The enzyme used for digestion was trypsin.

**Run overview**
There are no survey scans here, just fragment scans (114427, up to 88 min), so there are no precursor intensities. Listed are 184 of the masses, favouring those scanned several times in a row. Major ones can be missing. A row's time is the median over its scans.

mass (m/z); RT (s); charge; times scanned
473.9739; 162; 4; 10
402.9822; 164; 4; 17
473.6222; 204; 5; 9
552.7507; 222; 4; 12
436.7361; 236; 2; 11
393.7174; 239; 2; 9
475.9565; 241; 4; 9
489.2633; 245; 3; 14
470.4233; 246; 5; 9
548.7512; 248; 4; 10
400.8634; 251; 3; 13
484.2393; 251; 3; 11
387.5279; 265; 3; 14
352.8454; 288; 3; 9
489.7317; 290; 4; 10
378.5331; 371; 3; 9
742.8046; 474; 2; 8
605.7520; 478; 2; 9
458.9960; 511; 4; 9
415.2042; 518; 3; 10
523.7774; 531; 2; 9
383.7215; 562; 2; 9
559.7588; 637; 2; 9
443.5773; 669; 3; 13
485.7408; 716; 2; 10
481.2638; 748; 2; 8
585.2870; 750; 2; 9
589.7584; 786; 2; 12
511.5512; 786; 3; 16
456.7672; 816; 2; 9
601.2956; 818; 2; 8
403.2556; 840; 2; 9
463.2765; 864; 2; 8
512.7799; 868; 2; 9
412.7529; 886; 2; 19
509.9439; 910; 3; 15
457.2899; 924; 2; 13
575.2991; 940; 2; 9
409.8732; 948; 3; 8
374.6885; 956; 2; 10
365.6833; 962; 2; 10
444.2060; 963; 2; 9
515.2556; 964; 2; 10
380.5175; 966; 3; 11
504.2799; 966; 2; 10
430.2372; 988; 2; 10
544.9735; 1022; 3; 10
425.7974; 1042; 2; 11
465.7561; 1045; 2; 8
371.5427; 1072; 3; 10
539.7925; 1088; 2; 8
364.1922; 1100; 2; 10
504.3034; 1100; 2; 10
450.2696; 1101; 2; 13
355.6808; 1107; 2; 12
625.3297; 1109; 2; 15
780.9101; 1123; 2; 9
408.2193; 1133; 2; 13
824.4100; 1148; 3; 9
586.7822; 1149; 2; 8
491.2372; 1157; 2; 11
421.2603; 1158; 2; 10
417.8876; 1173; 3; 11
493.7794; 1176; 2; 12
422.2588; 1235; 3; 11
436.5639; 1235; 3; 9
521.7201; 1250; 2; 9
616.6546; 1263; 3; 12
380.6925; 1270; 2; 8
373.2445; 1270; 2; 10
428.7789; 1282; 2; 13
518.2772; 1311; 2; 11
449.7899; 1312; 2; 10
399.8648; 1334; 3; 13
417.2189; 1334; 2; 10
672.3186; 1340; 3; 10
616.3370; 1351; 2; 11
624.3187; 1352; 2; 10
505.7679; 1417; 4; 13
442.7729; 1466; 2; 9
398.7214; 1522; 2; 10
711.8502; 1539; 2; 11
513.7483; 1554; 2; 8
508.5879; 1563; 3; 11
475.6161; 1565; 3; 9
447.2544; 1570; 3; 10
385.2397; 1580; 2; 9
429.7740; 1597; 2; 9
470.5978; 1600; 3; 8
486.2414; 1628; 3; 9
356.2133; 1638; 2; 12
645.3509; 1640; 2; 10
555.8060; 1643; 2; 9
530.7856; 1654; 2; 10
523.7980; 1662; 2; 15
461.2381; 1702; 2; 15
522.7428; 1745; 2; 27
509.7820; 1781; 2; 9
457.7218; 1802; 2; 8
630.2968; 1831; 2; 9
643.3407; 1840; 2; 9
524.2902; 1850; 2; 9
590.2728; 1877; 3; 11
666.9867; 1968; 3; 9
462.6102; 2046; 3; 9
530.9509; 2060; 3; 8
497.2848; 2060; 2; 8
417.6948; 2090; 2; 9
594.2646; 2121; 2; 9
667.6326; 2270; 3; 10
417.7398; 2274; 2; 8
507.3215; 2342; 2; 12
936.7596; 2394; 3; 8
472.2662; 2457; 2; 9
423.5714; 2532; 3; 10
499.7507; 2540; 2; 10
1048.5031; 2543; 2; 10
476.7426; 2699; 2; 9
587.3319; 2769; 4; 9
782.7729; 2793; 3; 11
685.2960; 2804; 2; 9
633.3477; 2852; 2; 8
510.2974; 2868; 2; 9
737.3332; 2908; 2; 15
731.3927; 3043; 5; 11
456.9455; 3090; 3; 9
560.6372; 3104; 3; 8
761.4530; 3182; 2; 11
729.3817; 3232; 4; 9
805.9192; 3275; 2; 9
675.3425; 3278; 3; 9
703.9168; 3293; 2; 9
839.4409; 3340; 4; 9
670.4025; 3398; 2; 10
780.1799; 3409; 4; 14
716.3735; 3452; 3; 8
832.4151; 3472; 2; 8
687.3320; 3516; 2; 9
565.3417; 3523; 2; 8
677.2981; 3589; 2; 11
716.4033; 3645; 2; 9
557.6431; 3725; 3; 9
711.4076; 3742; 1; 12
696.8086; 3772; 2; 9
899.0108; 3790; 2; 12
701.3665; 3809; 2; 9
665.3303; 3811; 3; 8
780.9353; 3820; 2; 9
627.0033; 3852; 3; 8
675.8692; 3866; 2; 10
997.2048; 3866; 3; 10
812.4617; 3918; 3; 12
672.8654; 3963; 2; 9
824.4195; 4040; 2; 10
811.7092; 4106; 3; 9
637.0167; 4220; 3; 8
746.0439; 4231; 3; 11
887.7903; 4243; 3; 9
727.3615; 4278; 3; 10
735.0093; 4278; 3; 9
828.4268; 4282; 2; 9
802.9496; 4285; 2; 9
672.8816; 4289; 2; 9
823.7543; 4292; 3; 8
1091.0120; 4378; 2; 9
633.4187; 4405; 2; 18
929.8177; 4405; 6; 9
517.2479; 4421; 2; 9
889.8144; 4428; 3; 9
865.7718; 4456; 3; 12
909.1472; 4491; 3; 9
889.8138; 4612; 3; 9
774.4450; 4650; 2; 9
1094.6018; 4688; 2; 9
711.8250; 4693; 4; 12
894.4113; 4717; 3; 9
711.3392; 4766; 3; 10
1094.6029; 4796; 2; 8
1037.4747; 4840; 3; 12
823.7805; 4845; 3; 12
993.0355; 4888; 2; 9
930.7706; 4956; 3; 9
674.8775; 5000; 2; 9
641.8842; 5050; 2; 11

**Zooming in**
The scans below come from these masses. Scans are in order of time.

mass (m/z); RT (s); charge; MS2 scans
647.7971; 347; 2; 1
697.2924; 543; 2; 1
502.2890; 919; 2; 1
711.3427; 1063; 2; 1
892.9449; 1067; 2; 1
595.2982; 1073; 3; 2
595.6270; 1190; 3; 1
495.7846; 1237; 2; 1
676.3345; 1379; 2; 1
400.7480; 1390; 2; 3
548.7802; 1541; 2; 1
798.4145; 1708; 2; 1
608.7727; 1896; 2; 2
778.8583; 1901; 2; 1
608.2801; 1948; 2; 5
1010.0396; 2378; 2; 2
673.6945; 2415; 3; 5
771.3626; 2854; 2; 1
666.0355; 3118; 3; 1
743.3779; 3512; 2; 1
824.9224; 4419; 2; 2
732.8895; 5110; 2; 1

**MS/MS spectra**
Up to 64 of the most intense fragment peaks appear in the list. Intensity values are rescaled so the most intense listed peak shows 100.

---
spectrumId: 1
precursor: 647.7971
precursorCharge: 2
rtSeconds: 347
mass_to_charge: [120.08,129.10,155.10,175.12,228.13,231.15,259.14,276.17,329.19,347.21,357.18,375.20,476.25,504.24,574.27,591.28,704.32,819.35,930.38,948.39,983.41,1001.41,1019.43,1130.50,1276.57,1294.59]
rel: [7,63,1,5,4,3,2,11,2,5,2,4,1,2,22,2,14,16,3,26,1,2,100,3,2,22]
Suggested sequence: FKAEDEAEAER
ID confidence: 99%
Marked peaks: {"y1": 175.12, "y3": 375.20, "y4": 504.24, "y6": 704.32, "y7": 819.35, "y8": 948.39, "y9": 1019.43, "y10++": 574.27, "b2": 276.17, "b3": 347.21, "b4": 476.25, "b5": 591.28, "y8-H2O": 930.38, "y9-H2O": 1001.41, "y10-NH3": 1130.50, "b2-NH3": 259.14, "b3-H2O": 329.19, "prec": 1294.59, "immonium F": 120.08}

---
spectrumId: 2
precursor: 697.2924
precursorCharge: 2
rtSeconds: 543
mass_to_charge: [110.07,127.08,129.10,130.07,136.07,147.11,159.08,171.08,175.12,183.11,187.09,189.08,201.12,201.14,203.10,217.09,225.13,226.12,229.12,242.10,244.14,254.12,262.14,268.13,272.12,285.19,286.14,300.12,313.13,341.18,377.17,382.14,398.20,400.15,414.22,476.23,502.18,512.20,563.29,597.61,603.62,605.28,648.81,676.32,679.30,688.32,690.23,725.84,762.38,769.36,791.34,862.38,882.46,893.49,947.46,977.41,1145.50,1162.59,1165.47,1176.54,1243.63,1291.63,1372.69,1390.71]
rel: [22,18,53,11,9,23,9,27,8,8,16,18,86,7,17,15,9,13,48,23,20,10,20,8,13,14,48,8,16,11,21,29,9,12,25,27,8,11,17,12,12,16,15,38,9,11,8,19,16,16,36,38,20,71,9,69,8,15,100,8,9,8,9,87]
Suggested sequence: VEGMDADAEVDDK
ID confidence: 99%
Marked peaks: {"y2": 262.14, "y3": 377.17, "y4": 476.23, "y5": 605.28, "y6": 676.32, "y7": 791.34, "y8": 862.38, "y9": 977.41, "y11": 1165.47, "b2": 229.12, "b3": 286.14, "b3-H2O": 268.13, "a2": 201.12}

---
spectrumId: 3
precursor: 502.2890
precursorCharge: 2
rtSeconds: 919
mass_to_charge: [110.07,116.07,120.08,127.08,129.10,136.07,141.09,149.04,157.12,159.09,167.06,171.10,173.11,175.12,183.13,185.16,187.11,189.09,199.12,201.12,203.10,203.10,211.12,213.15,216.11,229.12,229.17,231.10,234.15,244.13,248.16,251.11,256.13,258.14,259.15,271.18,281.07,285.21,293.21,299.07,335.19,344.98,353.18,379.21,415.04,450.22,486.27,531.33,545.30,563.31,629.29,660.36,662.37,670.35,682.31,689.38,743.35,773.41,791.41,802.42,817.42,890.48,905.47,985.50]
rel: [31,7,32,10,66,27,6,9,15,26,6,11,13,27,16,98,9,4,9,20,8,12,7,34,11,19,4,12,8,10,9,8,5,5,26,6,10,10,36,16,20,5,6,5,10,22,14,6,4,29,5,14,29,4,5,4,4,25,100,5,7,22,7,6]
Suggested sequence: LVEVIDSTK
ID confidence: 99%
Marked peaks: {"y2": 248.16, "y3": 335.19, "y4": 450.22, "y5": 563.31, "y6": 662.37, "y7": 791.41, "y8": 890.48, "y5-H2O": 545.30, "y7-H2O": 773.41}

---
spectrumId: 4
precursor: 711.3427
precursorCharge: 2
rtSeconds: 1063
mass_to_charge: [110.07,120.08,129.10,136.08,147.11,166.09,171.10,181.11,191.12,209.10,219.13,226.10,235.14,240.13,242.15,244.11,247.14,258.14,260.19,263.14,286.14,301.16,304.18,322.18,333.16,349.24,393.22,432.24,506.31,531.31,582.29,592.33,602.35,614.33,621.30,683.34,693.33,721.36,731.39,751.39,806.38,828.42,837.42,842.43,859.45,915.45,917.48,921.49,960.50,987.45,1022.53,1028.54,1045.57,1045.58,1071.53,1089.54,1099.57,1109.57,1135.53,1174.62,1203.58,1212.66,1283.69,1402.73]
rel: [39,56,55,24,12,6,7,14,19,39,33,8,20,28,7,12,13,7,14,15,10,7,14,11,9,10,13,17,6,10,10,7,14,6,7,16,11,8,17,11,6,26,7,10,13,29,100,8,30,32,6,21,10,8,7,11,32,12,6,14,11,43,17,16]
Suggested sequence: FANETQEAVGDLK
ID confidence: 90%
Marked peaks: {"y1": 147.11, "y2": 260.19, "y4": 432.24, "y5": 531.31, "y6": 602.35, "y7": 731.39, "y8": 859.45, "y9": 960.50, "y10": 1089.54, "y11": 1203.58, "b3": 333.16, "y1-H2O": 129.10, "y8-NH3": 842.43, "y10-H2O": 1071.53, "a2": 191.12, "internal GDL": 286.14, "immonium F": 120.08}

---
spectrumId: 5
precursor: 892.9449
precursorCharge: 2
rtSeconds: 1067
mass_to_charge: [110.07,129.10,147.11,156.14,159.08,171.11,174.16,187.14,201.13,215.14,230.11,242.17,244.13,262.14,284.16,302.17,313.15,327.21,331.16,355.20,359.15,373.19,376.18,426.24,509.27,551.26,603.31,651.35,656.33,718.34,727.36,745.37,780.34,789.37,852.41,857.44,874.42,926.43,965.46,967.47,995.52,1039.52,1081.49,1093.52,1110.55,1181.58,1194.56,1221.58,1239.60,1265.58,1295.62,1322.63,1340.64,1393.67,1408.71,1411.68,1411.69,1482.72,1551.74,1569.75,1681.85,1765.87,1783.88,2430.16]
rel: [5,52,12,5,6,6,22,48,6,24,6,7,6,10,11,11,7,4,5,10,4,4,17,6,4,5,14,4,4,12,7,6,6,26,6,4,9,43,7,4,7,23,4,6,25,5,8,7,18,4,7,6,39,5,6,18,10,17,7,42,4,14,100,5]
Suggested sequence: TLSAATEALHADNINDK selected as M+1
ID confidence: 99%
Marked peaks: {"y2": 262.14, "y3": 376.18, "y5": 603.31, "y6": 718.34, "y7": 789.37, "y8": 926.43, "y9": 1039.52, "y10": 1110.55, "y11": 1239.60, "y12": 1340.64, "y13": 1411.68, "y14": 1482.72, "y15": 1569.75, "b2": 215.14, "b8": 745.37, "b10": 995.52, "b12": 1181.58, "b13": 1295.62, "b14": 1408.71, "y1-H2O": 129.10, "y2-H2O": 244.13, "y3-NH3": 359.15, "y11-H2O": 1221.58, "y12-H2O": 1322.63, "y13-H2O": 1393.67, "y15-H2O": 1551.74, "b3-H2O": 284.16, "b4-H2O": 355.20, "b5-H2O": 426.24, "b7-H2O": 656.33, "b8-H2O": 727.36, "a2": 187.14, "prec": 1783.88, "internal SAAT": 331.16, "immonium H": 110.07}

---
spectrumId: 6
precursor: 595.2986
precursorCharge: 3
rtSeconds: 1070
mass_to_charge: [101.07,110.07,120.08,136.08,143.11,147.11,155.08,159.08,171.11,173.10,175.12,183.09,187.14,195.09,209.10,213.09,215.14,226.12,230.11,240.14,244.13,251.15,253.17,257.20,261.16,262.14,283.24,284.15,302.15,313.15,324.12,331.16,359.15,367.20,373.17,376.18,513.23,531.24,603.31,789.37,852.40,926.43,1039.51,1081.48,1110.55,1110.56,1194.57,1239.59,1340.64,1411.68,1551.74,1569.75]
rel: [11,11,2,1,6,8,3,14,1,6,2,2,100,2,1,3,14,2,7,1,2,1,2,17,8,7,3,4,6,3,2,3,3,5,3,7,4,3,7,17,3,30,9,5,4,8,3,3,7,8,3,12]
Suggested sequence: TLSAATEALHADNINDK
ID confidence: 99%
Marked peaks: {"y1": 147.11, "y2": 262.14, "y3": 376.18, "y5": 603.31, "y7": 789.37, "y8": 926.43, "y9": 1039.51, "y10": 1110.55, "y11": 1239.59, "y12": 1340.64, "y13": 1411.68, "y15": 1569.75, "b2": 215.14, "y2-H2O": 244.13, "y3-NH3": 359.15, "y15-H2O": 1551.74, "a2": 187.14, "internal SA": 159.08, "internal HA": 209.10, "internal LH": 251.15, "internal SAAT": 331.16, "internal AATE": 373.17, "immonium H": 110.07}

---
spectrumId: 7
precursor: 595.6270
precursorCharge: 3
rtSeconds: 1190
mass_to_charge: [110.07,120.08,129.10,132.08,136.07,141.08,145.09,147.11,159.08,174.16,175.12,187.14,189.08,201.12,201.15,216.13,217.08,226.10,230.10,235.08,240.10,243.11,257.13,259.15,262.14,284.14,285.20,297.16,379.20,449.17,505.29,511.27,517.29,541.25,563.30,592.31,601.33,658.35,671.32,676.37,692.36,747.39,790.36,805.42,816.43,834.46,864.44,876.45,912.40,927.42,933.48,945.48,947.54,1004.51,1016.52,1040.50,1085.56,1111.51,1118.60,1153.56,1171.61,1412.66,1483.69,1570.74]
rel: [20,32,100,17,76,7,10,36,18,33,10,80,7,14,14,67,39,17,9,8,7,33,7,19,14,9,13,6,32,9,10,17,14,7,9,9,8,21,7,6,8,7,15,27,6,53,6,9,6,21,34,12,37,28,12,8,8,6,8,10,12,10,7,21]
Suggested sequence: TLSAATEALHADNIN[Deamidated]DK
ID confidence: 45%
Competing matches: TLSAATEALHADN[Deamidated]INDK (40%)
Positional isomers that this scan does not fully resolve.
Marked peaks, assuming the first: {"y1": 147.11, "y2": 262.14, "y7": 790.36, "y8": 927.42, "y9": 1040.50, "y12++": 671.32, "y13": 1412.66, "y14": 1483.69, "y15": 1570.74, "immonium H": 110.07}

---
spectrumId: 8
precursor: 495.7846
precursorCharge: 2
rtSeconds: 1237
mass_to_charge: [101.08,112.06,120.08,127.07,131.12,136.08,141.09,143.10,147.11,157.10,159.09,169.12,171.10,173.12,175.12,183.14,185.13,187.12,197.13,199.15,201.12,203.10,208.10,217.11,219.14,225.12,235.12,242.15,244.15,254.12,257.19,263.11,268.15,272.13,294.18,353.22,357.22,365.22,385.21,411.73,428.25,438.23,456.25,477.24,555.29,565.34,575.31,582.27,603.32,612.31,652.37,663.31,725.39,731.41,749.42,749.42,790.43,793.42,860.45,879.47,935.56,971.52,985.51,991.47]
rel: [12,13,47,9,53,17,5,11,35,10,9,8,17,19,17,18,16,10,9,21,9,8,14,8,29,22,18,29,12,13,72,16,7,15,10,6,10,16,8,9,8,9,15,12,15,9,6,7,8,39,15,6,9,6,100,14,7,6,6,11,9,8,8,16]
Suggested sequence: LQPSSIAFK
ID confidence: 99%
Marked peaks: {"y1": 147.11, "y2": 294.18, "y3": 365.22, "y5": 565.34, "y6": 652.37, "y7": 749.42, "b2": 242.15, "y7-H2O": 731.41, "y8-NH3": 860.45, "b2-NH3": 225.12, "internal PSSI": 385.21, "internal PSSIA": 456.25, "internal PSSIAF": 603.32, "immonium F": 120.08}

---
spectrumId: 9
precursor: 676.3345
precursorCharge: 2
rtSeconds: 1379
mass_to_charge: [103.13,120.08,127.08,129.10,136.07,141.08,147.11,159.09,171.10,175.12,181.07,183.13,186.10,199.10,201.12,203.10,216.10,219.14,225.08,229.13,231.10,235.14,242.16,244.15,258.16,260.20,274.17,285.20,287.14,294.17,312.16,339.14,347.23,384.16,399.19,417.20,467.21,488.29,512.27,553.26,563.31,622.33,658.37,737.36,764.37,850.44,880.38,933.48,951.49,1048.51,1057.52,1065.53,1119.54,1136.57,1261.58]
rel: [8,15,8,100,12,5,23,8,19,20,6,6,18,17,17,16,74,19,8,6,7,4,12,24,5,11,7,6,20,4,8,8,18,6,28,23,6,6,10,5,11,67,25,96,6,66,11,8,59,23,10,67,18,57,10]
Suggested sequence: TNANTLDSFNVR
ID confidence: 99%
Marked peaks: {"y1": 175.12, "y5": 622.33, "y6": 737.36, "y7": 850.44, "y8": 951.49, "y9": 1065.53, "y10": 1136.57, "b2": 216.10, "b3": 287.14, "y8-H2O": 933.48, "y9-NH3": 1048.51, "y10-NH3": 1119.54, "b4-NH3": 384.16, "internal TLDS": 417.20, "immonium F": 120.08}

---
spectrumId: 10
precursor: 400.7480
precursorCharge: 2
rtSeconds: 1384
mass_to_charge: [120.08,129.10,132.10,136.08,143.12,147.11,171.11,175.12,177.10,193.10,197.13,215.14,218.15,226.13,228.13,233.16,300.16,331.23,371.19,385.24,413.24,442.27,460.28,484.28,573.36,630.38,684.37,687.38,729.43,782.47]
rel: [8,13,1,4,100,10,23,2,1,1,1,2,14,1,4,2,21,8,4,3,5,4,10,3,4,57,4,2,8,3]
Suggested sequence: GLGIEIAK
ID confidence: 95%
Marked peaks: {"y1": 147.11, "y2": 218.15, "y3": 331.23, "y4": 460.28, "y5": 573.36, "y6": 630.38, "b2": 171.11, "b3": 228.13, "y1-H2O": 129.10, "y4-H2O": 442.27, "a2": 143.12, "internal GIE": 300.16, "internal LGIE": 413.24}

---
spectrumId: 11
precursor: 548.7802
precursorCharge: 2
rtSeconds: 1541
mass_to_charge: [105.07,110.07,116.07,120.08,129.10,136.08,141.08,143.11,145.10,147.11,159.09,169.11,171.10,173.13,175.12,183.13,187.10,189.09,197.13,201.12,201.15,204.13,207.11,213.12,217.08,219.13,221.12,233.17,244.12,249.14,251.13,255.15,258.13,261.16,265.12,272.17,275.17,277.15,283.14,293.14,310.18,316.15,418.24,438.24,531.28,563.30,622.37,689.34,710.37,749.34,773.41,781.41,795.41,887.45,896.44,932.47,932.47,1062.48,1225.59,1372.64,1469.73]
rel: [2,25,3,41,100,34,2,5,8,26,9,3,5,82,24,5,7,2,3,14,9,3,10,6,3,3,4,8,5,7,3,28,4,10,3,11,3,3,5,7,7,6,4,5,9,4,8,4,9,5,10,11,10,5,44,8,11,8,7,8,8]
Suggested sequence: SIDAFDSTIK
ID confidence: 80%
Marked peaks: {"y1": 147.11, "y5": 563.30, "y6": 710.37, "y7": 781.41, "y8": 896.44, "b2": 201.12, "b3": 316.15, "y1-H2O": 129.10, "a2": 173.13, "immonium F": 120.08}

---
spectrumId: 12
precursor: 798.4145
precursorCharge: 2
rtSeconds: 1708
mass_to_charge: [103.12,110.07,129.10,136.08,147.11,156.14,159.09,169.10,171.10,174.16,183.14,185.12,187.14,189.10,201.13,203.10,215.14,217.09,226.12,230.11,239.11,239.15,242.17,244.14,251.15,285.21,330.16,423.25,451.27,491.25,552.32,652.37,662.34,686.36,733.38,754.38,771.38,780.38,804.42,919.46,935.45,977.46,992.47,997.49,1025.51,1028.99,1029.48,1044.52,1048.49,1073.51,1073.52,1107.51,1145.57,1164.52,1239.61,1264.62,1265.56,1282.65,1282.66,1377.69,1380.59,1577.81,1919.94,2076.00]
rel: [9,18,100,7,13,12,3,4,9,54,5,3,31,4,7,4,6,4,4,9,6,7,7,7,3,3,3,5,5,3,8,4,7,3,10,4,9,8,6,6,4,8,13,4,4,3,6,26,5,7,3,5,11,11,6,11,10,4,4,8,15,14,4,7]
Suggested sequence: SLLHTPVDLENETK
ID confidence: 85%
Marked peaks: {"y4": 491.25, "y6": 733.38, "y9": 1044.52, "y10": 1145.57, "y11": 1282.65, "b2": 201.13, "b4": 451.27, "b5": 552.32, "y1-H2O": 129.10, "y11-H2O": 1264.62, "y12-H2O": 1377.69, "immonium H": 110.07}

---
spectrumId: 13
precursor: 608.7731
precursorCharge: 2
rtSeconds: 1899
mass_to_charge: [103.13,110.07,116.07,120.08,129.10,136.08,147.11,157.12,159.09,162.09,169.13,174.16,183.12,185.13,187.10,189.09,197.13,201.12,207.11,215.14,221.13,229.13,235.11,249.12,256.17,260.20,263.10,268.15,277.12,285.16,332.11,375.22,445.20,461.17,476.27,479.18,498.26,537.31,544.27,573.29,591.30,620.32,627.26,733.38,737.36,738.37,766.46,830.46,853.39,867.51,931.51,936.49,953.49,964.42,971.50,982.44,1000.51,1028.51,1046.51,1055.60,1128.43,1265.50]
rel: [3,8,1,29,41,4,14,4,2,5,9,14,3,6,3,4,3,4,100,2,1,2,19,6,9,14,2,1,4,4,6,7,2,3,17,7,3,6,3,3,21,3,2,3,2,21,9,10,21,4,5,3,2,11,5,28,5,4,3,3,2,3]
Suggested sequence: SFEDFN[Deamidated]TDLK
ID confidence: 99%
Marked peaks: {"y1": 147.11, "y2": 260.20, "y3": 375.22, "y4": 476.27, "y5": 591.30, "y6": 738.37, "y7": 853.39, "y8": 982.44, "b2": 235.11, "b4": 479.18, "y1-H2O": 129.10, "y5-H2O": 573.29, "y8-H2O": 964.42, "b4-H2O": 461.17, "a2": 207.11, "internal DF": 263.10, "internal N[Deamidated]TD": 332.11, "immonium F": 120.08}

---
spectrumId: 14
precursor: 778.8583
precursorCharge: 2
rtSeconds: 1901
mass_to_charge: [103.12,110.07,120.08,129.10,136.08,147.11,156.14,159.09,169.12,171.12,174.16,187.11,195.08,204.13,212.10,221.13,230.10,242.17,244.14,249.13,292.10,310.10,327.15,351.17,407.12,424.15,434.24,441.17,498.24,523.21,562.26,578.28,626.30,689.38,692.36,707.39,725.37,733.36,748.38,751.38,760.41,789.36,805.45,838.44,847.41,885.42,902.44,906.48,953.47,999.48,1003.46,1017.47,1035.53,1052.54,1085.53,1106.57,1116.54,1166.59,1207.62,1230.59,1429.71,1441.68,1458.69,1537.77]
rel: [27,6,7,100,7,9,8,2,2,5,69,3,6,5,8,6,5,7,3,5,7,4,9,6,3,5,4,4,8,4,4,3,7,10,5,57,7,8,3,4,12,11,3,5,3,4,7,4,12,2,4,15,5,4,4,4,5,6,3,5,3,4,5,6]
Suggested sequence: NPDNVDLYQFM[Oxidation]GK
ID confidence: 99%
Marked peaks: {"y2": 204.13, "y3": 351.17, "y4": 498.24, "y5": 626.30, "y6": 789.36, "y7": 902.44, "y8": 1017.47, "y9": 1116.54, "y10": 1230.59, "b2": 212.10, "b4": 441.17, "y1-H2O": 129.10, "y2-NH3": 187.11, "y4-CH4SO": 434.24, "y6-CH4SO": 725.37, "y7-CH4SO": 838.44, "y7-NH3": 885.42, "y8-CH4SO": 953.47, "y9-CH4SO": 1052.54, "y10-CH4SO": 1166.59, "b2-NH3": 195.08, "b3-NH3": 310.10, "b4-NH3": 424.15, "b5-NH3": 523.21, "immonium F": 120.08, "immonium Y": 136.08}

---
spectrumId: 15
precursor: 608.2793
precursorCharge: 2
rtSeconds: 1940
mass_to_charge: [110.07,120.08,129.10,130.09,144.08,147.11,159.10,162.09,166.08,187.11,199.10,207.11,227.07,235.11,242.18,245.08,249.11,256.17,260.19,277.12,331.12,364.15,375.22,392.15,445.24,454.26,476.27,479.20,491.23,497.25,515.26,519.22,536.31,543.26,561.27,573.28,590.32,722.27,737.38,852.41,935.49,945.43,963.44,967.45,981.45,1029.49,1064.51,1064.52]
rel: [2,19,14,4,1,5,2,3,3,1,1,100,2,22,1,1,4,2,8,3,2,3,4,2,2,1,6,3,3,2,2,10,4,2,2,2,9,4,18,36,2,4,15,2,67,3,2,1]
Compared with scan 13, this peptide measures about 0.99 Da lighter. Recurring here: that scan's b2, y1, y2, y3 and y4. Shifted by that mass: that scan's y5 to 590.32, y6 to 737.38, y7 to 852.41, y8 to 981.45.
Suggested sequence: SFEDFNTDLK
ID confidence: 99%
Marked peaks: {"y1": 147.11, "y2": 260.19, "y3": 375.22, "y4": 476.27, "y5": 590.32, "y6": 737.38, "y7": 852.41, "y8": 981.45, "y8++": 491.23, "b2": 235.11, "b3": 364.15, "y1-H2O": 129.10, "y1-NH3": 130.09, "y8-H2O": 963.44, "a2": 207.11, "internal ED-H2O": 227.07, "internal ED": 245.08, "internal FE": 277.12, "internal NTD": 331.12, "internal FED": 392.15, "immonium F": 120.08}

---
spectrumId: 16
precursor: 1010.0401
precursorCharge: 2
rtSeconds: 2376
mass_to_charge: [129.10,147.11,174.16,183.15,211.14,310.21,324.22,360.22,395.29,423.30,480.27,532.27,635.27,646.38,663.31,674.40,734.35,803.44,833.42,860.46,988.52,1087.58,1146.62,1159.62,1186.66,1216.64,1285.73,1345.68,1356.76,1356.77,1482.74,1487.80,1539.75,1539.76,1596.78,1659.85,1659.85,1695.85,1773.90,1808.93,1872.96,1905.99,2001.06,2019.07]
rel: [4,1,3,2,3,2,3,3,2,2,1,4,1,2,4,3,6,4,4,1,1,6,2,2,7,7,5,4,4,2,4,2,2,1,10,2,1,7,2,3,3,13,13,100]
Suggested sequence: LPLVGGHEGAGVVVAMGDNVK
ID confidence: 99%
Marked peaks: {"y1": 147.11, "y3": 360.22, "y5": 532.27, "y6": 663.31, "y7": 734.35, "y8": 833.42, "y12": 1159.62, "y13": 1216.64, "y14": 1345.68, "y15": 1482.74, "y16": 1539.76, "y17": 1596.78, "y18": 1695.85, "y19": 1808.93, "y20": 1905.99, "b2": 211.14, "b4": 423.30, "b7": 674.40, "b8": 803.44, "b9": 860.46, "b11": 988.52, "b12": 1087.58, "b13": 1186.66, "b14": 1285.73, "b15": 1356.76, "b16": 1487.80, "b18": 1659.85, "b19": 1773.90, "b20": 1872.96, "y1-H2O": 129.10, "a2": 183.15, "prec": 2019.07, "internal PLV": 310.21}

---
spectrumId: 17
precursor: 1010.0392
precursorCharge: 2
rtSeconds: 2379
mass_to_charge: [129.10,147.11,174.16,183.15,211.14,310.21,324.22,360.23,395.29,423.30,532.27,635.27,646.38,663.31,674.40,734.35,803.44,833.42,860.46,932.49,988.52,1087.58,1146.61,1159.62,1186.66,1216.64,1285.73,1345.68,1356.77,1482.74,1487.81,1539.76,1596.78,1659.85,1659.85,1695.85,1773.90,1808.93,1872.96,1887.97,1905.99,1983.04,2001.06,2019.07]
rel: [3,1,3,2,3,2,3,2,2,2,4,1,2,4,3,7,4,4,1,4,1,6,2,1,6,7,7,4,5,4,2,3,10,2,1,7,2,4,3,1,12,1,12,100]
The same precursor as scan 16 and at about the same time. The peaks in common include that scan's y13, y14, y15, y16, y17, y18, y19 and y20.
Suggested sequence: LPLVGGHEGAGVVVAMGDNVK
ID confidence: 99%
Marked peaks: {"y1": 147.11, "y3": 360.23, "y5": 532.27, "y6": 663.31, "y7": 734.35, "y8": 833.42, "y9": 932.49, "y12": 1159.62, "y13": 1216.64, "y14": 1345.68, "y15": 1482.74, "y16": 1539.76, "y17": 1596.78, "y18": 1695.85, "y19": 1808.93, "y20": 1905.99, "b2": 211.14, "b4": 423.30, "b7": 674.40, "b8": 803.44, "b9": 860.46, "b11": 988.52, "b12": 1087.58, "b13": 1186.66, "b14": 1285.73, "b15": 1356.77, "b16": 1487.81, "b18": 1659.85, "b19": 1773.90, "b20": 1872.96, "y1-H2O": 129.10, "y20-H2O": 1887.97, "a2": 183.15, "prec": 2019.07, "internal PLV": 310.21}

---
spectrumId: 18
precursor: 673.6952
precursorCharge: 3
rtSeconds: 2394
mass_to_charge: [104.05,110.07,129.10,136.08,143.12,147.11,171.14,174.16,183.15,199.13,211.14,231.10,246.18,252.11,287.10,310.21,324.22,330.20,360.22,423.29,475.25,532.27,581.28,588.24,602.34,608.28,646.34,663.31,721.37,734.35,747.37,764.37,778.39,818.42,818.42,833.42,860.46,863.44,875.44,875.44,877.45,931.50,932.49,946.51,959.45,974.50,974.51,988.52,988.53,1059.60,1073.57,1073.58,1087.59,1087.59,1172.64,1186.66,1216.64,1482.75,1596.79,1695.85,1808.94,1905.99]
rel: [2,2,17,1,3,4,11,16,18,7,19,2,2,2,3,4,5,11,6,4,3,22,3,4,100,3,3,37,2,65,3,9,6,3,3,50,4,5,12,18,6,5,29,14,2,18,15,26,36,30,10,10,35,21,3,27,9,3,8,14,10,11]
The same neutral mass as scan 17, in a different charge state and at about the same time. Shared peaks include scan 17's y8, y9, y13, y15, y17, y18, y19 and y20.
Suggested sequence: LPLVGGHEGAGVVVAMGDNVK
ID confidence: 99%
Marked peaks: {"y1": 147.11, "y2": 246.18, "y3": 360.22, "y4": 475.25, "y5": 532.27, "y6": 663.31, "y7": 734.35, "y8": 833.42, "y9": 932.49, "y13": 1216.64, "y15": 1482.75, "y17": 1596.79, "y18": 1695.85, "y19": 1808.94, "y20": 1905.99, "b2": 211.14, "b4": 423.29, "b9": 860.46, "b10": 931.50, "b11": 988.52, "b12": 1087.59, "b13": 1186.66, "y1-H2O": 129.10, "a2": 183.15, "a12": 1059.60, "internal GGH": 252.11, "internal GDN": 287.10, "internal PLV": 310.21, "immonium H": 110.07}

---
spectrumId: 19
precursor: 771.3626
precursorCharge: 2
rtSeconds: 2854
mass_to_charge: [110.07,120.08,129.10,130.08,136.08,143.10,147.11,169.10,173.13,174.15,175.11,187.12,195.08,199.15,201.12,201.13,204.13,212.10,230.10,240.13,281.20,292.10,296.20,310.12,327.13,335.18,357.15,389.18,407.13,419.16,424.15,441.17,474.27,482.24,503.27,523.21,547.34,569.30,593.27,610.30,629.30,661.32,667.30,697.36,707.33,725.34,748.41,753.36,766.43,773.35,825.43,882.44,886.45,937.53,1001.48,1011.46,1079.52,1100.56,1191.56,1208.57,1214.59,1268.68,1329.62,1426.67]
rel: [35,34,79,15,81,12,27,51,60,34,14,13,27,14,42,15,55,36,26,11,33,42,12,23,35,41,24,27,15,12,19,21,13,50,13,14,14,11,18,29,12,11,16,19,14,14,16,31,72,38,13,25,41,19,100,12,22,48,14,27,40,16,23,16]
Suggested sequence: NPDNVDLYQFMGK selected as M+1
ID confidence: 99%
Marked peaks: {"y2": 204.13, "y3": 335.18, "y4": 482.24, "y5": 610.30, "y6": 773.35, "y7": 886.45, "y8": 1001.48, "y9": 1100.56, "y10": 1214.59, "y11": 1329.62, "y12": 1426.67, "b2": 212.10, "b3": 327.13, "b4": 441.17, "y1-H2O": 129.10, "y5-NH3": 593.27, "b2-NH3": 195.08, "b4-NH3": 424.15, "b5-NH3": 523.21, "immonium F": 120.08, "immonium Y": 136.08}

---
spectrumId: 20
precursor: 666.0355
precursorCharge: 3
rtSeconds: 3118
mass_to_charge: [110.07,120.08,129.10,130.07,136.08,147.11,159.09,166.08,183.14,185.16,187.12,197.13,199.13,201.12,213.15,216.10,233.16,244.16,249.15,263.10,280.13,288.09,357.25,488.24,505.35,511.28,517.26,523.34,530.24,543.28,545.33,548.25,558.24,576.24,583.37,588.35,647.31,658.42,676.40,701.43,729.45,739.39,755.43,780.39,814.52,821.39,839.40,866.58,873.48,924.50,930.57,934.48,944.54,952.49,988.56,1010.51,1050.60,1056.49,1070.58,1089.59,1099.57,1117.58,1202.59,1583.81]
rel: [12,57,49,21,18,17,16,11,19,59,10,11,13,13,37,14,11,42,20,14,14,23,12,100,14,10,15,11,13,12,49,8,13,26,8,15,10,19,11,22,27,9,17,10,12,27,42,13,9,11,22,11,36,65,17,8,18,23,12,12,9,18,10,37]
Suggested sequence: KPQPDWSIVSQALPTLSK selected as M+1
ID confidence: 90%
Marked peaks: {"y1": 147.11, "y5": 545.33, "y7": 729.45, "y9": 944.54, "b7": 839.40, "b8": 952.49, "b7-H2O": 821.39, "b8-H2O": 934.48, "a8": 924.50}

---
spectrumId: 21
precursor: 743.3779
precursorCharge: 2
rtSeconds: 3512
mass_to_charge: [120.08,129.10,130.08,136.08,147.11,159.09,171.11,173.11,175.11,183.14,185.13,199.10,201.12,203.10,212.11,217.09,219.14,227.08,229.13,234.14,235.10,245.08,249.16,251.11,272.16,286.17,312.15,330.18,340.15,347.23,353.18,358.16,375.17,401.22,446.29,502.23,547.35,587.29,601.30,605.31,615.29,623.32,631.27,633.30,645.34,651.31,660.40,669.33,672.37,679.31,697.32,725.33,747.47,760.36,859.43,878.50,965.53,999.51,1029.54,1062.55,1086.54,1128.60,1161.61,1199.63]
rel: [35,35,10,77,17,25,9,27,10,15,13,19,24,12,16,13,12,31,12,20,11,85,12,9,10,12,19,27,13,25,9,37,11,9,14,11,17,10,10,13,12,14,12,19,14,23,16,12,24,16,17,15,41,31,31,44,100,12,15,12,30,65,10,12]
Suggested sequence: EDIYSMSLTVLSK
ID confidence: 99%
Marked peaks: {"y1": 147.11, "y2": 234.14, "y3": 347.23, "y5": 547.35, "y7": 747.47, "y8": 878.50, "y9": 965.53, "y10": 1128.60, "b2": 245.08, "b3": 358.16, "b3-H2O": 340.15, "a2": 217.09, "immonium Y": 136.08}

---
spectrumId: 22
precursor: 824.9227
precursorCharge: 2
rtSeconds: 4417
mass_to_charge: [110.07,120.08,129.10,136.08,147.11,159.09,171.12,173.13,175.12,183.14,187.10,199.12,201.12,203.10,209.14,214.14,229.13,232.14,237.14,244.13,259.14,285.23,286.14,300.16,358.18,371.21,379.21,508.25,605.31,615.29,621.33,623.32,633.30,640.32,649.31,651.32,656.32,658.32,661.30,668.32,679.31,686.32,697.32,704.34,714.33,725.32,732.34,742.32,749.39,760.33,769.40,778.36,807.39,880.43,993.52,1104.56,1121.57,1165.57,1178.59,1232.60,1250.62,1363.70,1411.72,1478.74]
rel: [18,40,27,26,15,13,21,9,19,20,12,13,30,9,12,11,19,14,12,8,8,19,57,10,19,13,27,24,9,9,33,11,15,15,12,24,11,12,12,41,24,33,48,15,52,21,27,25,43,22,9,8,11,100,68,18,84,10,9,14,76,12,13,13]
Suggested sequence: VAN[Deamidated]LEQLMQLEFGR
ID confidence: 99%
Marked peaks: {"y1": 175.12, "y2": 232.14, "y3": 379.21, "y4": 508.25, "y5": 621.33, "y6": 749.39, "y7": 880.43, "y8": 993.52, "y9": 1121.57, "y10": 1250.62, "y11": 1363.70, "y12": 1478.74, "b3": 286.14, "b6": 656.32, "y9-NH3": 1104.56, "y10-H2O": 1232.60, "internal AN[Deamidated]L": 300.16, "immonium F": 120.08}

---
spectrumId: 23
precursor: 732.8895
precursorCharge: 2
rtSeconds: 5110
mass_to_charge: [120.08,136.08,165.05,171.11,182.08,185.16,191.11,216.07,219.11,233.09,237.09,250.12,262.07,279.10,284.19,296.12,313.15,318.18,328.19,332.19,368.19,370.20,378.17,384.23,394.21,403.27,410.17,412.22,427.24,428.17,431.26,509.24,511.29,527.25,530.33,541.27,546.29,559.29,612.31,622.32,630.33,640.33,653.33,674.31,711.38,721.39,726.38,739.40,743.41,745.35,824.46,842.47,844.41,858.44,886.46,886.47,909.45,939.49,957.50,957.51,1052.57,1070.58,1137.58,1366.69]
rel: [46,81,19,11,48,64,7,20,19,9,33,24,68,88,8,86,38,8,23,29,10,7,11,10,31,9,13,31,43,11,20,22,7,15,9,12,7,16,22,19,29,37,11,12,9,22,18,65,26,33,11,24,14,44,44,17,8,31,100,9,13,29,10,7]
Suggested sequence: VLDPNTVFALVNY
ID confidence: 99%
Marked peaks: {"y1": 182.08, "y2": 296.12, "y6": 726.38, "b3": 328.19, "b6": 640.33, "b7": 739.40, "b8": 886.46, "b9": 957.50, "b10": 1070.58, "y2-NH3": 279.10, "y3-NH3": 378.17, "b6-H2O": 622.32, "b7-H2O": 721.39, "b9-H2O": 939.49, "b10-H2O": 1052.57, "internal FA": 219.11, "internal ALV": 284.19, "internal PNT": 313.15, "internal VFA": 318.18, "internal PNTV": 412.22, "internal DPNT": 428.17, "internal VFAL": 431.26, "internal PNTVF": 559.29, "internal PNTVFA": 630.33, "immonium F": 120.08, "immonium Y": 136.08}

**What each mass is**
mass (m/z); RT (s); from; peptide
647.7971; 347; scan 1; FKAEDEAEAER
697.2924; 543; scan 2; VEGMDADAEVDDK
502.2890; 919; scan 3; LVEVIDSTK
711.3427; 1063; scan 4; FANETQEAVGDLK
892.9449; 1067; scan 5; TLSAATEALHADNINDK selected as M+1
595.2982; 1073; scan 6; TLSAATEALHADNINDK
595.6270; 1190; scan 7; TLSAATEALHADNIN[Deamidated]DK (site uncertain)
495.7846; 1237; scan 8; LQPSSIAFK
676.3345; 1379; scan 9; TNANTLDSFNVR
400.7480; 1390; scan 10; GLGIEIAK
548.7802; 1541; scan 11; SIDAFDSTIK (uncertain)
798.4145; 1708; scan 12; SLLHTPVDLENETK
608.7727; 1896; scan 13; SFEDFN[Deamidated]TDLK
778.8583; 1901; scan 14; NPDNVDLYQFM[Oxidation]GK
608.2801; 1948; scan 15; SFEDFNTDLK
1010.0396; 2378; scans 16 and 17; LPLVGGHEGAGVVVAMGDNVK
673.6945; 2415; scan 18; LPLVGGHEGAGVVVAMGDNVK
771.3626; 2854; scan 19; NPDNVDLYQFMGK selected as M+1
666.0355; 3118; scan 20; KPQPDWSIVSQALPTLSK selected as M+1
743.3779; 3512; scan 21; EDIYSMSLTVLSK
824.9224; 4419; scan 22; VAN[Deamidated]LEQLMQLEFGR
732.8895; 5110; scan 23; VLDPNTVFALVNY